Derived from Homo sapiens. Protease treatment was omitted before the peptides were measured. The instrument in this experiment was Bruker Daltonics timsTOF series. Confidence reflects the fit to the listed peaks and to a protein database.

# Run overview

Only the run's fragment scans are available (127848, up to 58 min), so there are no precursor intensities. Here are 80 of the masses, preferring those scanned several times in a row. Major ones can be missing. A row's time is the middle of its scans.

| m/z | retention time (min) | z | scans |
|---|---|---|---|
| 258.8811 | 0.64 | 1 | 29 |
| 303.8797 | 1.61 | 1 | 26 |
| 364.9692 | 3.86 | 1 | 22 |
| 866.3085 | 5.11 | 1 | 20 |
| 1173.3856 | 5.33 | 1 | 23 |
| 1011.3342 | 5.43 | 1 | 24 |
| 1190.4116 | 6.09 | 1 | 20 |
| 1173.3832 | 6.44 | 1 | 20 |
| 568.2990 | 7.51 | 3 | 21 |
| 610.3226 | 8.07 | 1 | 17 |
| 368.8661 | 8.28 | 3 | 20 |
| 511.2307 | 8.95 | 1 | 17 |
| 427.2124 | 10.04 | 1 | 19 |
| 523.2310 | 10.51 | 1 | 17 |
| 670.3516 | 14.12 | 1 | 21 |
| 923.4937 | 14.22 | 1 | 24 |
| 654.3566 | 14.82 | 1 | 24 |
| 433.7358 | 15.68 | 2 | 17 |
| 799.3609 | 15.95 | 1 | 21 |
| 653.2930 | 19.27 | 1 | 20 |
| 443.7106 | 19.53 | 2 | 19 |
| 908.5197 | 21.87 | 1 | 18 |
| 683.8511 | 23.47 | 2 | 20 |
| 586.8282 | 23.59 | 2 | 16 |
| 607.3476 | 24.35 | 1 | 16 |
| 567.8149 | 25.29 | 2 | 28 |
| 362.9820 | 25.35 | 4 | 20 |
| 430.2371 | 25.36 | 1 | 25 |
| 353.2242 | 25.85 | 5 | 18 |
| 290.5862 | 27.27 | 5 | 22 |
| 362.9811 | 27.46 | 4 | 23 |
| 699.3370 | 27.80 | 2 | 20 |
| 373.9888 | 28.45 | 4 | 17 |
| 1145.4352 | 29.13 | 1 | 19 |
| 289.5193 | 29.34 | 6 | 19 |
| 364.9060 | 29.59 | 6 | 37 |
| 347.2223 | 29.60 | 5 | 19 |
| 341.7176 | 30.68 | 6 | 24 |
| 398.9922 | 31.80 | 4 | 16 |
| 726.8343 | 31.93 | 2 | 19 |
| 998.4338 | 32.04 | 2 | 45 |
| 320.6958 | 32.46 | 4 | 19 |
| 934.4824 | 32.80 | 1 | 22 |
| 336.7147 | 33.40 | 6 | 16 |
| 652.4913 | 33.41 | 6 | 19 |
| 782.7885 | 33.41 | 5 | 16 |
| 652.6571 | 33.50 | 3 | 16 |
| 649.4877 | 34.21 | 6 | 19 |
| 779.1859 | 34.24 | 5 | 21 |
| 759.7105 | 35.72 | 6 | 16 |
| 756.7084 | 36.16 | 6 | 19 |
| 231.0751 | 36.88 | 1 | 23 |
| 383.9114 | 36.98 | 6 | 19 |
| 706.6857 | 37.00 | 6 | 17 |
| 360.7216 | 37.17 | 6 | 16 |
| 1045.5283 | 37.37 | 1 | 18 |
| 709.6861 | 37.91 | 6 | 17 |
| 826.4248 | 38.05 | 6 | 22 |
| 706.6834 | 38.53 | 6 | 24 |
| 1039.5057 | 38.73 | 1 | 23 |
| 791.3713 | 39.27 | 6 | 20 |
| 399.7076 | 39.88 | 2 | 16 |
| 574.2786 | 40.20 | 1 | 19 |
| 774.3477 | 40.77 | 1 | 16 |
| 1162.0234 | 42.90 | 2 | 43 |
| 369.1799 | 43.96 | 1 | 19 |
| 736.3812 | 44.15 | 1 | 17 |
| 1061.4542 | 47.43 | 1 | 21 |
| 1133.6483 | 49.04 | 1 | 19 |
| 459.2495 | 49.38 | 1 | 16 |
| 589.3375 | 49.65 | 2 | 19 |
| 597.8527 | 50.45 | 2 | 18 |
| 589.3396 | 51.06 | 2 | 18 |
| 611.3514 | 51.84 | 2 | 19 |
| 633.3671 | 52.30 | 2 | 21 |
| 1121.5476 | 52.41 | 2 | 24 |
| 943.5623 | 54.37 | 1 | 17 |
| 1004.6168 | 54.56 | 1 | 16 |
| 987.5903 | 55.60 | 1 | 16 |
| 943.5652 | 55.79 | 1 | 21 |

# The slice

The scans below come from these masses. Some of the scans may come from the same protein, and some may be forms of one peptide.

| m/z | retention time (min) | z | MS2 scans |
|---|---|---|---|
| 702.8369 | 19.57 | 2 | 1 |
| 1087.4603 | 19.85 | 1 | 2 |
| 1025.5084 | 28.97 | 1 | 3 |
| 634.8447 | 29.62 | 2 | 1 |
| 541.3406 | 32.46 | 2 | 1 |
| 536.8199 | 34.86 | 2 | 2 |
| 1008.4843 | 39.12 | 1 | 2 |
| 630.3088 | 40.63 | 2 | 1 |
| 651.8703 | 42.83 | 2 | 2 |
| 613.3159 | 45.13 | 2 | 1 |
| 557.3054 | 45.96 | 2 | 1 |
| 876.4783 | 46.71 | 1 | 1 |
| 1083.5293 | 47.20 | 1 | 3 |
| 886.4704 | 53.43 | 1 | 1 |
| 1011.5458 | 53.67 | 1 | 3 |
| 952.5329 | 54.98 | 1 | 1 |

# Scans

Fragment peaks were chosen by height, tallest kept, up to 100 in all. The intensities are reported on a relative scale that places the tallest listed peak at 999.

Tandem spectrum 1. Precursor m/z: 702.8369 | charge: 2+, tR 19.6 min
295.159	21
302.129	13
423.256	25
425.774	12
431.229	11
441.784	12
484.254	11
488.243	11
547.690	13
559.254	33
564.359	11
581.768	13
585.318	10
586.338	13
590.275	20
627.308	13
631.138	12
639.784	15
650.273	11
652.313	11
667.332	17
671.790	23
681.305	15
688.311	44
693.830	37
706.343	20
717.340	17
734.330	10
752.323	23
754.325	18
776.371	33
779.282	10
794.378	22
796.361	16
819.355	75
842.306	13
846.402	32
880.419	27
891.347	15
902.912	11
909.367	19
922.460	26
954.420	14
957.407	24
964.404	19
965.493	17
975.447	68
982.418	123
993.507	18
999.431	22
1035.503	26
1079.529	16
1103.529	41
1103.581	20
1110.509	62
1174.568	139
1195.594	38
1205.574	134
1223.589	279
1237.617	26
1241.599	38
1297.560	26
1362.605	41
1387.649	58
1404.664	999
Putative IDs: {"TEAKEEMYKLY": "almost certain, 99%"}
From: Maspardin (SPG21, Q9NZD8)
Assignments:
295.159 y2
302.129 b3
423.256 y3
559.254 b5
586.338 y4
652.313 y10++
688.311 b6
693.830 precursor-H2O++
717.340 y5
819.355 b7
846.402 y6
954.420 a8
957.407 y7-H2O
964.404 b8-H2O
975.447 y7
982.418 b8
1103.529 y8
1110.509 b9
1174.568 y9
1195.594 a10
1205.574 b10-H2O
1223.589 b10
1404.664 precursor

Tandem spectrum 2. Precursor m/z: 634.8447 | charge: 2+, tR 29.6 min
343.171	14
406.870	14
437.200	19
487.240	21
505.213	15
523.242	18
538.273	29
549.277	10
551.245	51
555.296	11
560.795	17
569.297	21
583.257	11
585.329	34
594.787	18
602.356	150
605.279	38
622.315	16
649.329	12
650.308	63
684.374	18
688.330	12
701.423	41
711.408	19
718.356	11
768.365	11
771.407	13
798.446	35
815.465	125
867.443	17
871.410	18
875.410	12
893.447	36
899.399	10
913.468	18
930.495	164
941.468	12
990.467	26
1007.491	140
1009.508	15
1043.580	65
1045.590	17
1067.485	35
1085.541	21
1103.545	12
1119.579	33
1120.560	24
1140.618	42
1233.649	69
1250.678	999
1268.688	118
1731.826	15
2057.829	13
Putative IDs: {"QPIDNVSRNLL": "almost certain, 99%"}
From: Integrator complex subunit 1 (INTS1, Q8N201)
Assignments:
437.200 b4-NH3
551.245 b5-NH3
569.297 b10++
585.329 y5-NH3
602.356 y5
649.329 b6-H2O
650.308 b6-NH3
701.423 y6
798.446 y7-NH3
815.465 y7
893.447 b8-NH3
913.468 y8-NH3
930.495 y8
1007.491 b9-NH3
1043.580 y9
1119.579 b10-H2O
1120.560 b10-NH3
1140.618 y10
1268.688 precursor

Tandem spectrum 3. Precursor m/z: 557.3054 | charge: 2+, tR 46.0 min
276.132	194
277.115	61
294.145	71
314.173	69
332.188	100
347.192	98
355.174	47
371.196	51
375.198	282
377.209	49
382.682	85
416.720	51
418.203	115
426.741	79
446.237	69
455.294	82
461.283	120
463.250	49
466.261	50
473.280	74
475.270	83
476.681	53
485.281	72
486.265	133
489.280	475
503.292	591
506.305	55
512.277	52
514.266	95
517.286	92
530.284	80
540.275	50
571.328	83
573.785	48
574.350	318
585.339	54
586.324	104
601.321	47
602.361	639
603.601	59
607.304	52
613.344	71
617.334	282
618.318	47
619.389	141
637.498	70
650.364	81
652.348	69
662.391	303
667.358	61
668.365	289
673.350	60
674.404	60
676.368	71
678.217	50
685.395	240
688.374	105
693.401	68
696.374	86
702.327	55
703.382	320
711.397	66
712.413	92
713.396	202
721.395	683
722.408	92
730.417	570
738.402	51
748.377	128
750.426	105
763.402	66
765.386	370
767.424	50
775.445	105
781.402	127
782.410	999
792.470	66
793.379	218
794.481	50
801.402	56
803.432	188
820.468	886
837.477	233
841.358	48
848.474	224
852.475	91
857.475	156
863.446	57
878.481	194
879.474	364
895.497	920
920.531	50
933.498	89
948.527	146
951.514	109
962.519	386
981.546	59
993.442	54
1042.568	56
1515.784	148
Putative IDs: {"AFINKFVQF": "almost certain, 99%"}
From: Integrator complex subunit 1 (INTS1, Q8N201)
Assignments:
276.132 y2-H2O
277.115 y2-NH3
294.145 y2
332.188 b3
375.198 y3-H2O
446.237 b4
466.261 b8-NH3++
489.280 internal-NKFV
503.292 internal-FINK
540.275 y4
668.365 y5
693.401 a6
703.382 b6-H2O
721.395 b6
722.408 b6 13C
765.386 y6-NH3
782.410 y6
792.470 a7
803.432 b7-NH3
820.468 b7
878.481 y7-NH3
895.497 y7
920.531 a8
948.527 b8
1042.568 y8

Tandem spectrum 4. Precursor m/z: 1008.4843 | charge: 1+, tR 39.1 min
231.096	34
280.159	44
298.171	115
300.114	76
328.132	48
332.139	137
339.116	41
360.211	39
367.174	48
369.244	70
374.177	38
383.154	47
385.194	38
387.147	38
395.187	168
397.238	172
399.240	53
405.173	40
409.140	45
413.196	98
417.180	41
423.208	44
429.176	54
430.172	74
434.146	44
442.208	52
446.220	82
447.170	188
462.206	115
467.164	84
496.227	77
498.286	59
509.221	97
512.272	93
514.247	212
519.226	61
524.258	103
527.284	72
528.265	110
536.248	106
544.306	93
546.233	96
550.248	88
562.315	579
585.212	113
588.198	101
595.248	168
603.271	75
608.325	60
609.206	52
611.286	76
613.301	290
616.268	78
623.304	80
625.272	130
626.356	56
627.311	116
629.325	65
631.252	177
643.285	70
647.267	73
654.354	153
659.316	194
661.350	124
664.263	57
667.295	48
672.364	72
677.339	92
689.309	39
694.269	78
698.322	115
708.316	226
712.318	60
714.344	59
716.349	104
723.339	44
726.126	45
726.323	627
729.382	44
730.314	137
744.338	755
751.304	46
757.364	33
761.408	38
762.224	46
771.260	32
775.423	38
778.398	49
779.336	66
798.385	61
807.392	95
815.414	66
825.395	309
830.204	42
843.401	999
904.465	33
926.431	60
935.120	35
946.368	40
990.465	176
Putative IDs: {"TETDPSLVF": "almost certain, 99%"}
From: Nipped-B-like protein (NIPBL, Q6KC79)
Assignments:
231.096 b2
280.159 internal-PSL-H2O
298.171 internal-PSL
300.114 internal-DPS
332.139 b3
397.238 internal-PSLV
413.196 internal-DPSL
447.170 b4
544.306 y5-H2O
562.315 y5
631.252 b6
677.339 y6
716.349 a7
726.323 b7-H2O
744.338 b7
778.398 y7
815.414 a8
825.395 b8-H2O
843.401 b8
990.465 precursor-H2O

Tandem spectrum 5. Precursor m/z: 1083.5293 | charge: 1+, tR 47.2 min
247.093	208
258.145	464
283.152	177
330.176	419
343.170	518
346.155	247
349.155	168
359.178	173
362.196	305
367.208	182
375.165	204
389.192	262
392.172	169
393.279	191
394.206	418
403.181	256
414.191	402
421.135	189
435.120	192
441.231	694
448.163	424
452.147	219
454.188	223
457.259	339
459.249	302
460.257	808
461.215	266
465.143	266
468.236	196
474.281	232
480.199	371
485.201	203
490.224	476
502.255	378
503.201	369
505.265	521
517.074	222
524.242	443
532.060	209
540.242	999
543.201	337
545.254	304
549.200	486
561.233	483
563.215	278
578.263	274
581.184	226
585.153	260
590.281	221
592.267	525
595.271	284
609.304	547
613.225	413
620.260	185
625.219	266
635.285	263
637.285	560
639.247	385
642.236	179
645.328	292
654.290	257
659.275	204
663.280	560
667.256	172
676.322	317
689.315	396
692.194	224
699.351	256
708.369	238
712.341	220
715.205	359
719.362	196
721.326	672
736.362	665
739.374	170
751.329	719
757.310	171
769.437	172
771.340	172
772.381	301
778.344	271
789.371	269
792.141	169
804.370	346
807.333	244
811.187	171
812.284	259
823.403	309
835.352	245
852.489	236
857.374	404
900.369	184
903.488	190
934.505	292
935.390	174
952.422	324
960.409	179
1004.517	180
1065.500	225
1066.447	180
Putative IDs: {"FFVENVSEL": "highly likely, 90%"}
From: Nipped-B-like protein (NIPBL, Q6KC79)
Assignments:
394.206 b3
620.260 b5-NH3
637.285 b5
708.369 a6
736.362 b6
772.381 y7-NH3
789.371 y7
823.403 b7
935.390 b8-NH3
952.422 b8
1065.500 precursor-H2O
1066.447 precursor-NH3

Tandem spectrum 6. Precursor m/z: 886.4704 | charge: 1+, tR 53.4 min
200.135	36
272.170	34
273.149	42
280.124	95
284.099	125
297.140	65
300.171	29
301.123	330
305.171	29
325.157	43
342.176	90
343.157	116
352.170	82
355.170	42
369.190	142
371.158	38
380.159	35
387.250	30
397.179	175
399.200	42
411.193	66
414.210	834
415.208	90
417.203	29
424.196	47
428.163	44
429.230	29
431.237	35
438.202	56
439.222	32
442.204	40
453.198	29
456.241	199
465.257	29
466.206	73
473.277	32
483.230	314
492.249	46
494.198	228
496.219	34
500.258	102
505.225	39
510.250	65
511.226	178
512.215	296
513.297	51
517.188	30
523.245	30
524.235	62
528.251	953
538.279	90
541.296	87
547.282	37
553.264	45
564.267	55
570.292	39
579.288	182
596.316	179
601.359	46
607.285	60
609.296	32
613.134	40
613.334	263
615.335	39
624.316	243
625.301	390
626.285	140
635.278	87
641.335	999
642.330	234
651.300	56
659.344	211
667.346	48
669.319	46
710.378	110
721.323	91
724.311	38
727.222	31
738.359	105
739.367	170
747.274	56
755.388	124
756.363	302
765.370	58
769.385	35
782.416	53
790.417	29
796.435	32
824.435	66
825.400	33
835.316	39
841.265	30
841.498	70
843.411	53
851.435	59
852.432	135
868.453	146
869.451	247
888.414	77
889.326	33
Putative IDs: {"NIWNINL": "about even, 50%", "HYLNLNL": "about even, 40%"}
Assignments for the first candidate:
200.135 a2
342.176 internal-NIN
414.210 b3
415.208 b3 13C
456.241 y4-NH3
500.258 a4
511.226 b4-NH3
528.251 b4
613.334 a5
624.316 b5-NH3
641.335 b5
642.330 b5 13C
659.344 y5
738.359 b6-NH3
868.453 precursor-H2O
869.451 precursor-NH3

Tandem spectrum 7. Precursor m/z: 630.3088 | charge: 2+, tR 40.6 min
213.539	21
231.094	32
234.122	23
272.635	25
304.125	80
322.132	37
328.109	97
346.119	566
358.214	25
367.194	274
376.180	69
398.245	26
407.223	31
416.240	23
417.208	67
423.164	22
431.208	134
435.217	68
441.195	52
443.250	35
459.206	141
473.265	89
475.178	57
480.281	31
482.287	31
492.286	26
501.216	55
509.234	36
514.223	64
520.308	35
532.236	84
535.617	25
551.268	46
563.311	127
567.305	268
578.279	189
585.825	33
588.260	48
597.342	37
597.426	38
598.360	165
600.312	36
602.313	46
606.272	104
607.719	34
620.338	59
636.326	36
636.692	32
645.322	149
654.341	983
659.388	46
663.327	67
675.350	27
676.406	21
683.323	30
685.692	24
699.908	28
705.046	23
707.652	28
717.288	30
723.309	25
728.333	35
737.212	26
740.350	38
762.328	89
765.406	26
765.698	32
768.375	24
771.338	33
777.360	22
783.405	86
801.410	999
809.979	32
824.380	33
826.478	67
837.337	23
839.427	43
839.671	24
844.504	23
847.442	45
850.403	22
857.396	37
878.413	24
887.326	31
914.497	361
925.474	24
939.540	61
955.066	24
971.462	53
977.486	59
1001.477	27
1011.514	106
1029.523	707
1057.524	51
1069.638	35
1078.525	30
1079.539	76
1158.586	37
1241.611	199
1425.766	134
Putative IDs: {"TEDLFSSLKGY": "almost certain, 99%"}
From: Nck-associated protein 1-like (NCKAP1L, P55160)
Assignments:
231.094 b2
304.125 internal-FSS-H2O
322.132 internal-FSS
328.109 b3-H2O
346.119 b3
367.194 y3
376.180 internal-DLF
431.208 a4
435.217 internal-LFSS
441.195 b4-H2O
459.206 b4
480.281 y4
567.305 y5
578.279 a5
588.260 b5-H2O
606.272 b5
636.326 y6-H2O
654.341 y6
762.328 b7-H2O
783.405 y7-H2O
801.410 y7
914.497 y8
1011.514 y9-H2O
1029.523 y9
1078.525 b10
1158.586 y10

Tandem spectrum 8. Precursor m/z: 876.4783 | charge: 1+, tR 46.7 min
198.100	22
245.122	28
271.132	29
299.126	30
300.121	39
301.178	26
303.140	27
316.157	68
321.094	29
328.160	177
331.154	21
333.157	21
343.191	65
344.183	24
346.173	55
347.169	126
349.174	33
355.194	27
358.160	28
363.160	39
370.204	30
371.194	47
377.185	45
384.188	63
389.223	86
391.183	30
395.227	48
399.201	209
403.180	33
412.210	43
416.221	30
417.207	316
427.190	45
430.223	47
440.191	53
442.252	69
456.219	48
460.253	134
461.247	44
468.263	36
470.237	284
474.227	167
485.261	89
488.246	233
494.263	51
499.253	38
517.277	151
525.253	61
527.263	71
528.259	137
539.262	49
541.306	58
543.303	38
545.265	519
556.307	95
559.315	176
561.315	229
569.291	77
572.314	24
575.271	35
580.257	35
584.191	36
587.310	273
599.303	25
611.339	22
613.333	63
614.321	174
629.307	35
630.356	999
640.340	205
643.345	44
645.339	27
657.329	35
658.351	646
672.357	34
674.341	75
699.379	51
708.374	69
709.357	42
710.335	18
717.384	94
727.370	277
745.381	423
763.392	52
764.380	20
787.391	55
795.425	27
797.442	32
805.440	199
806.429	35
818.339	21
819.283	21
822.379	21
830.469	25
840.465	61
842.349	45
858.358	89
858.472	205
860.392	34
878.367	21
Putative IDs: {"APFTAGLSL": "almost certain, 99%"}
From: Apolipoprotein L4 (APOL4, Q9BPW4)
Assignments:
245.122 internal-PF
316.157 b3
328.160 internal-PFT-H2O
343.191 internal-TAGL
346.173 internal-PFT
399.201 b4-H2O
417.207 b4
442.252 y5-H2O
460.253 a5
470.237 b5-H2O
474.227 internal-PFTAG
488.246 b5
517.277 a6
527.263 b6-H2O
543.303 y6-H2O
545.265 b6
561.315 y6
587.310 internal-PFTAGL
630.356 a7
640.340 b7-H2O
658.351 b7
708.374 y7
717.384 a8
727.370 b8-H2O
745.381 b8
805.440 y8
858.472 precursor-H2O

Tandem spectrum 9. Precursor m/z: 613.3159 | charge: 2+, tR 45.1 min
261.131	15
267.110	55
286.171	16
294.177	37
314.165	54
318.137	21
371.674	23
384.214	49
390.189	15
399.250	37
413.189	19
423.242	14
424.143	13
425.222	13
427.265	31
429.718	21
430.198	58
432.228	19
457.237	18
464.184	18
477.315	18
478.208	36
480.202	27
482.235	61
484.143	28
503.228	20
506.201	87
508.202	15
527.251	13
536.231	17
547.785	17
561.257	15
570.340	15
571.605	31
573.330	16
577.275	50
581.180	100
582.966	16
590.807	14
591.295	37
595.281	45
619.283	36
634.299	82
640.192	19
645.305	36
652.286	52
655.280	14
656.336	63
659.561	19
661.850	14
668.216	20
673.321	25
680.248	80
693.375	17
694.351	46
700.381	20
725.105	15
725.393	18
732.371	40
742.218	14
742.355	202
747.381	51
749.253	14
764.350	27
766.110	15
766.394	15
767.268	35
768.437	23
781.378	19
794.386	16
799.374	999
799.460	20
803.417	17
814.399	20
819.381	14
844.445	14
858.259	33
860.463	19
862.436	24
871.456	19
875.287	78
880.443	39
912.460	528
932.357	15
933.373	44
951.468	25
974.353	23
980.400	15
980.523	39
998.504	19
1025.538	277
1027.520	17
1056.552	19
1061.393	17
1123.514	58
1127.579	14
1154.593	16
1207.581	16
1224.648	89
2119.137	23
Putative IDs: {"AELLGPYGMKF": "almost certain, 99%"}
From: Nck-associated protein 1-like (NCKAP1L, P55160)
Assignments:
286.171 a3
294.177 y2
314.165 b3
318.137 internal-GPY
371.674 y6++
425.222 y3
427.265 b4
482.235 y4
577.275 internal-PYGMK
645.305 y5
742.355 y6
799.374 y7
912.460 y8
1025.538 y9
1154.593 y10

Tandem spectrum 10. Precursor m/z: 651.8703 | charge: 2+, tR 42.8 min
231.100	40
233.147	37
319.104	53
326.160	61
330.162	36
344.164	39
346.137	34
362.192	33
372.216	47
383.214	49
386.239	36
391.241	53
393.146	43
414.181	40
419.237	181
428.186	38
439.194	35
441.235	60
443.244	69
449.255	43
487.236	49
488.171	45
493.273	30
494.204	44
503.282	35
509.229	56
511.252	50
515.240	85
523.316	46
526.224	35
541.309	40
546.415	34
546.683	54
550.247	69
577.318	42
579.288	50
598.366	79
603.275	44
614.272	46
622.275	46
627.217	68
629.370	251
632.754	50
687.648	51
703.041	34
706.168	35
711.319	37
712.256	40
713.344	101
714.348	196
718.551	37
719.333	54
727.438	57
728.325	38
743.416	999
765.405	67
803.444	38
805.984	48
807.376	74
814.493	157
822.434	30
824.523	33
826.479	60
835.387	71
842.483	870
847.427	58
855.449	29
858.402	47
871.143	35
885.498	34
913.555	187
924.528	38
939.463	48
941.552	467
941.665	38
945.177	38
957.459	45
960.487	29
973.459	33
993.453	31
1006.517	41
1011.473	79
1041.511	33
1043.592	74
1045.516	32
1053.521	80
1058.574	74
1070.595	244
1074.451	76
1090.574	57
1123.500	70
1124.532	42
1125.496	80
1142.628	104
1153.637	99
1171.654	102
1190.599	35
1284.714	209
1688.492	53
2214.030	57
Putative IDs: {"RYVPINVVETL": "almost certain, 99%"}
From: Apolipoprotein L4 (APOL4, Q9BPW4)
Assignments:
231.100 internal-ET
233.147 y2
330.162 internal-VET
362.192 y3
372.216 b6++
391.241 a3
419.237 b3
443.244 y4-H2O
523.316 internal-PINVV
577.318 b10-H2O++
629.370 b5
743.416 b6
814.493 a7
842.483 b7
913.555 a8
924.528 b8-NH3
941.552 b8
1070.595 b9
1153.637 b10-H2O
1171.654 b10

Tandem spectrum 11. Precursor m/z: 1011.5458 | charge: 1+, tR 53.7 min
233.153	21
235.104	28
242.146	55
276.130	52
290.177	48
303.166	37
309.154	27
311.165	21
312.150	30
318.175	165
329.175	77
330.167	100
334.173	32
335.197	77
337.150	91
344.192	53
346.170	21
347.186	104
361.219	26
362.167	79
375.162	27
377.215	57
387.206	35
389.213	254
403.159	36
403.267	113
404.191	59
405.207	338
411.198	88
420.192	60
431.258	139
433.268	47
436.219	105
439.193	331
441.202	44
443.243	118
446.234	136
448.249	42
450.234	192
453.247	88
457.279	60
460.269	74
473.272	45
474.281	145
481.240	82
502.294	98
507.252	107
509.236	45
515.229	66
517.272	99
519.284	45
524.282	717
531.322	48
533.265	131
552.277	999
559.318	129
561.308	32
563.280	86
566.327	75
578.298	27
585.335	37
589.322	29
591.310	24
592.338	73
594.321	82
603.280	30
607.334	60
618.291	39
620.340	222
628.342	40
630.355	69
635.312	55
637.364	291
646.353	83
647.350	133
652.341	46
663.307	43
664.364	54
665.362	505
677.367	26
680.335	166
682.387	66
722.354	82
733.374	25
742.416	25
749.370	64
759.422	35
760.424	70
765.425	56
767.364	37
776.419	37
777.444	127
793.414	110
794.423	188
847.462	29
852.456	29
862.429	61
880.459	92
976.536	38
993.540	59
Putative IDs: {"AYIGFIQSL": "almost certain, 99%"}
From: Nck-associated protein 1-like (NCKAP1L, P55160)
Assignments:
235.104 b2
318.175 internal-IGF
329.175 y3-H2O
334.173 internal-YIG
347.186 y3
377.215 a4
387.206 b4-H2O
389.213 internal-FIQ
405.207 b4
431.258 internal-IGFI
443.243 y4-NH3
446.234 internal-GFIQ
460.269 y4
481.240 internal-YIGF
524.282 a5
552.277 b5
589.322 y5-H2O
607.334 y5
637.364 a6
646.353 y6-H2O
647.350 b6-H2O
664.364 y6
665.362 b6
759.422 y7-H2O
760.424 y7-NH3
765.425 a7
777.444 y7
793.414 b7
852.456 a8
862.429 b8-H2O
880.459 b8
993.540 precursor-H2O

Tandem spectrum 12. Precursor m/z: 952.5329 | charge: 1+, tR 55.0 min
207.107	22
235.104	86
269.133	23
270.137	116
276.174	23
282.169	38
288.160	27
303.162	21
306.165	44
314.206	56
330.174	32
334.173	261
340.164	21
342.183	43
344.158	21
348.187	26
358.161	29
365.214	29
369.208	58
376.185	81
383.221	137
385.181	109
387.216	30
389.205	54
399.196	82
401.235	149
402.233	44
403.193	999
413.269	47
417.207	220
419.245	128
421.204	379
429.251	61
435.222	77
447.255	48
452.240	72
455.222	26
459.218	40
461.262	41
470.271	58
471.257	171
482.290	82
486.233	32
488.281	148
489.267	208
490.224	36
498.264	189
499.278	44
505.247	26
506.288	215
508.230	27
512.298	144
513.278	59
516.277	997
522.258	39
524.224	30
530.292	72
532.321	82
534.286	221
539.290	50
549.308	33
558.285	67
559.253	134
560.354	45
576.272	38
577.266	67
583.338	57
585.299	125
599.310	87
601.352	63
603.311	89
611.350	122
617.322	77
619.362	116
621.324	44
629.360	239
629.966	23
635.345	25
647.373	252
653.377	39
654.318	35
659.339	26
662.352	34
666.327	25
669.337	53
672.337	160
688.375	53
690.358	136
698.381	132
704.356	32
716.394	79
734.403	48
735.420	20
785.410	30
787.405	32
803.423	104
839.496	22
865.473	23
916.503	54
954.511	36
Putative IDs: {"SFVSILSSL": "almost certain, 99%"}
From: Nck-associated protein 1-like (NCKAP1L, P55160)
Assignments:
207.107 a2
235.104 b2
306.165 y3
314.206 internal-SIL
334.173 b3
401.235 y4-H2O
402.233 y4-H2O 13C
403.193 b4-H2O
413.269 internal-VSIL
419.245 y4
421.204 b4
447.255 internal-FVSI
506.288 a5
516.277 b5-H2O
532.321 y5
534.286 b5
601.352 y6-H2O
619.362 y6
629.360 b6-H2O
647.373 b6
716.394 b7-H2O
734.403 b7
803.423 b8-H2O

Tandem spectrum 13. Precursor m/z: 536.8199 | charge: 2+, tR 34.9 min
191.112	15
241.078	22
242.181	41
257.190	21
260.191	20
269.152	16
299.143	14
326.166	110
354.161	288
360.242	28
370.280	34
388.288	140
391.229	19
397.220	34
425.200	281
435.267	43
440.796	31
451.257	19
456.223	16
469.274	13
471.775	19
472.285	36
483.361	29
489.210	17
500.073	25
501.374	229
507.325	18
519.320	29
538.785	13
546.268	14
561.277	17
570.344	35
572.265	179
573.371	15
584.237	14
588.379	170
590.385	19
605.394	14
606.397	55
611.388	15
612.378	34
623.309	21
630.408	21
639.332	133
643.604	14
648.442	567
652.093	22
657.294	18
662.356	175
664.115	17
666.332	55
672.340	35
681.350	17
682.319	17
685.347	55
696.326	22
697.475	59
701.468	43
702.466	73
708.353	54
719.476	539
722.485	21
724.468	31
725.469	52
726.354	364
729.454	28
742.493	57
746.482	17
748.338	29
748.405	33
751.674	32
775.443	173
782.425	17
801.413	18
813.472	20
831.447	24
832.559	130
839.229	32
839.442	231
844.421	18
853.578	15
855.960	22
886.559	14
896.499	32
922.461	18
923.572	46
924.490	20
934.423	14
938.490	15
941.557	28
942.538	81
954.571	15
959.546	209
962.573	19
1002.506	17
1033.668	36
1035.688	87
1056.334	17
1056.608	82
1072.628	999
Putative IDs: {"(-17.03)-QLEAFLKKL": "highly likely, 90%", "(-17.03)-QELAFLKKL": "less likely, 10%"}
From: Thioredoxin, mitochondrial (TXN2, Q99757)
Assignments for the first candidate:
242.181 y2-H2O
260.191 y2
326.166 a3
354.161 b3
360.242 y6++
370.280 y3-H2O
388.288 y3
425.200 b4
483.361 y4-H2O
501.374 y4
572.265 b5
648.442 y5
685.347 b6
702.466 y6-NH3
719.476 y6
924.490 b8-NH3
941.557 b8
1072.628 precursor

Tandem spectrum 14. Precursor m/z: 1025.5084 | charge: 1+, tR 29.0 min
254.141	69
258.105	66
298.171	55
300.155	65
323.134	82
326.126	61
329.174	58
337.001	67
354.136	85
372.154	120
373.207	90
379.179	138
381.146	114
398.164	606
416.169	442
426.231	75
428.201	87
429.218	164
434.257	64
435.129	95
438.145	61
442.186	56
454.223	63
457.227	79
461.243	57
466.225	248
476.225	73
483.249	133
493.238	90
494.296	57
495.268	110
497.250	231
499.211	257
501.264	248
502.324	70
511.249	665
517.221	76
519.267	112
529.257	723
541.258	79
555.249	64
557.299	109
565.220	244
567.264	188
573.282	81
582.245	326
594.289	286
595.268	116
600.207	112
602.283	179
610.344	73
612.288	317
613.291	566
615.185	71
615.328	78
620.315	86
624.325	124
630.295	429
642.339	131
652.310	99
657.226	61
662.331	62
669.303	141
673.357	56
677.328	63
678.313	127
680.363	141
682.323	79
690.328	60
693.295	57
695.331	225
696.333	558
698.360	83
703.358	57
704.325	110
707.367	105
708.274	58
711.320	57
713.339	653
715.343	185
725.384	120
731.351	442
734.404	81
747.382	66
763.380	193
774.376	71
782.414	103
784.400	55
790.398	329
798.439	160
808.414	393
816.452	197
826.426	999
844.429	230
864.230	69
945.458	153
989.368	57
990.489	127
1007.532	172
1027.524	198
Putative IDs: {"GEQTITTLY": "almost certain, 99%"}
From: Nck-associated protein 1-like (NCKAP1L, P55160)
Assignments:
398.164 b4-H2O
416.169 b4
497.250 y4
501.264 a5
511.249 b5-H2O
529.257 b5
610.344 y5
612.288 b6-H2O
613.291 b6-NH3
630.295 b6
703.358 a7
713.339 b7-H2O
731.351 b7
826.426 b8-H2O
844.429 b8

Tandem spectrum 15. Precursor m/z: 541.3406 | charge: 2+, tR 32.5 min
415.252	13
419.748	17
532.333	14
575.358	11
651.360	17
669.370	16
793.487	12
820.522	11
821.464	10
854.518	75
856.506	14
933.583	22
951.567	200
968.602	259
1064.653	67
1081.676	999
Putative IDs: {"IPSLRRLDL-(-0.98)": "highly likely, 90%"}
From: Leucine-rich repeat-containing protein 4C (LRRC4C, Q9HCJ2)
Assignments:
532.333 precursor-H2O++
854.518 y7-NH3
933.583 b8-H2O
951.567 b8
968.602 y8
1081.676 precursor

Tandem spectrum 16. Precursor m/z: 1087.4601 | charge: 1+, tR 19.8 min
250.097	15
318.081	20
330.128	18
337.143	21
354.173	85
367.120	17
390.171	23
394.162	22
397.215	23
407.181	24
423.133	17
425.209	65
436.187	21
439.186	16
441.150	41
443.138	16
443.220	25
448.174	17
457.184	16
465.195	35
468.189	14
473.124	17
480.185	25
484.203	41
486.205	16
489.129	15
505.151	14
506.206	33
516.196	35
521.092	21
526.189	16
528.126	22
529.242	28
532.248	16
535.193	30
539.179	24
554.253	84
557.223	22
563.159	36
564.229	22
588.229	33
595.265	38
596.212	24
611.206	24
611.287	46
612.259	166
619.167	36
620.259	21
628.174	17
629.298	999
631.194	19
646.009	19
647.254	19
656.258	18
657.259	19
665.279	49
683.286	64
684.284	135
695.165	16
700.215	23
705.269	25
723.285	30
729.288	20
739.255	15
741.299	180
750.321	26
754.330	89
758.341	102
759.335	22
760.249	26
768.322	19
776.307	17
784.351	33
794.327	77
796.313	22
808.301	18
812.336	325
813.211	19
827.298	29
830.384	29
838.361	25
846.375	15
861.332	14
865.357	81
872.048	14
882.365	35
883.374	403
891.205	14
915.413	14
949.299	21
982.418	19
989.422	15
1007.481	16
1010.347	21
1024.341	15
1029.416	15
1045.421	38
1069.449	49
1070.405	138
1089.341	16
Putative IDs: {"EEAEPQGAAW": "almost certain, 99%"}
From: Biogenesis of lysosome-related organelles complex 1 subunit 4 (BLOC1S4, Q9NUP1)
Assignments:
330.128 b3
354.173 internal-PQGA
425.209 internal-PQGAA
532.248 y5
629.298 y6
684.284 b6
723.285 b7-H2O
741.299 b7
758.341 y7
759.335 y7 13C
784.351 a8
794.327 b8-H2O
812.336 b8
865.357 b9-H2O
883.374 b9
1069.449 precursor-H2O

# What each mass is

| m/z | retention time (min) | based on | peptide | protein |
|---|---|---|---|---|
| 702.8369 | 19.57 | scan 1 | TEAKEEMYKLY | SPG21 |
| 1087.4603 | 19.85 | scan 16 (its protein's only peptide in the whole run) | EEAEPQGAAW | BLOC1S4 (rests on one peptide) |
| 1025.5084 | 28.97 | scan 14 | GEQTITTLY | NCKAP1L |
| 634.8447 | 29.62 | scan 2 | QPIDNVSRNLL | INTS1 |
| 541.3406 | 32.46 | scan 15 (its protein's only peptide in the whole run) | IPSLRRLDL-(-0.98) | LRRC4C (rests on one peptide) |
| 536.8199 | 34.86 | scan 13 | (-17.03)-QLEAFLKKL | TXN2 |
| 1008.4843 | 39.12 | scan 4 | TETDPSLVF | NIPBL |
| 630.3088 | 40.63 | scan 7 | TEDLFSSLKGY | NCKAP1L |
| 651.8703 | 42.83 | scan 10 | RYVPINVVETL | APOL4 |
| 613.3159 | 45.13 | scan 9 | AELLGPYGMKF | NCKAP1L |
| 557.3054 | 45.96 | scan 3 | AFINKFVQF | INTS1 |
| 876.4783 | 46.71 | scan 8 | APFTAGLSL | APOL4 |
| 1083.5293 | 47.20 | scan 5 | FFVENVSEL | NIPBL |
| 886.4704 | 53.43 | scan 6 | NIWNINL (uncertain) | - |
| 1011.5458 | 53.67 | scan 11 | AYIGFIQSL | NCKAP1L |
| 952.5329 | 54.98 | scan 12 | SFVSILSSL | NCKAP1L |

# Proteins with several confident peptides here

- Scans 2 and 3: 2 peptides of Integrator complex subunit 1 (INTS1, Q8N201). These scans cover residues 341-351 and 1954-1962 of its 2190 residues.
- Scans 4 and 5: 2 peptides of Nipped-B-like protein (NIPBL, Q6KC79). These scans cover residues 1422-1430 and 1663-1671 of its 2804 residues.
- Scans 7, 9, 11, 12 and 14: 5 peptides of Nck-associated protein 1-like (NCKAP1L, P55160). These scans cover residues 305-315, 461-469, 746-754, 781-789 and 841-851 of its 1127 residues.
- Scans 8 and 10: 2 peptides of Apolipoprotein L4 (APOL4, Q9BPW4). These scans cover residues 161-169 and 265-275 of its 351 residues.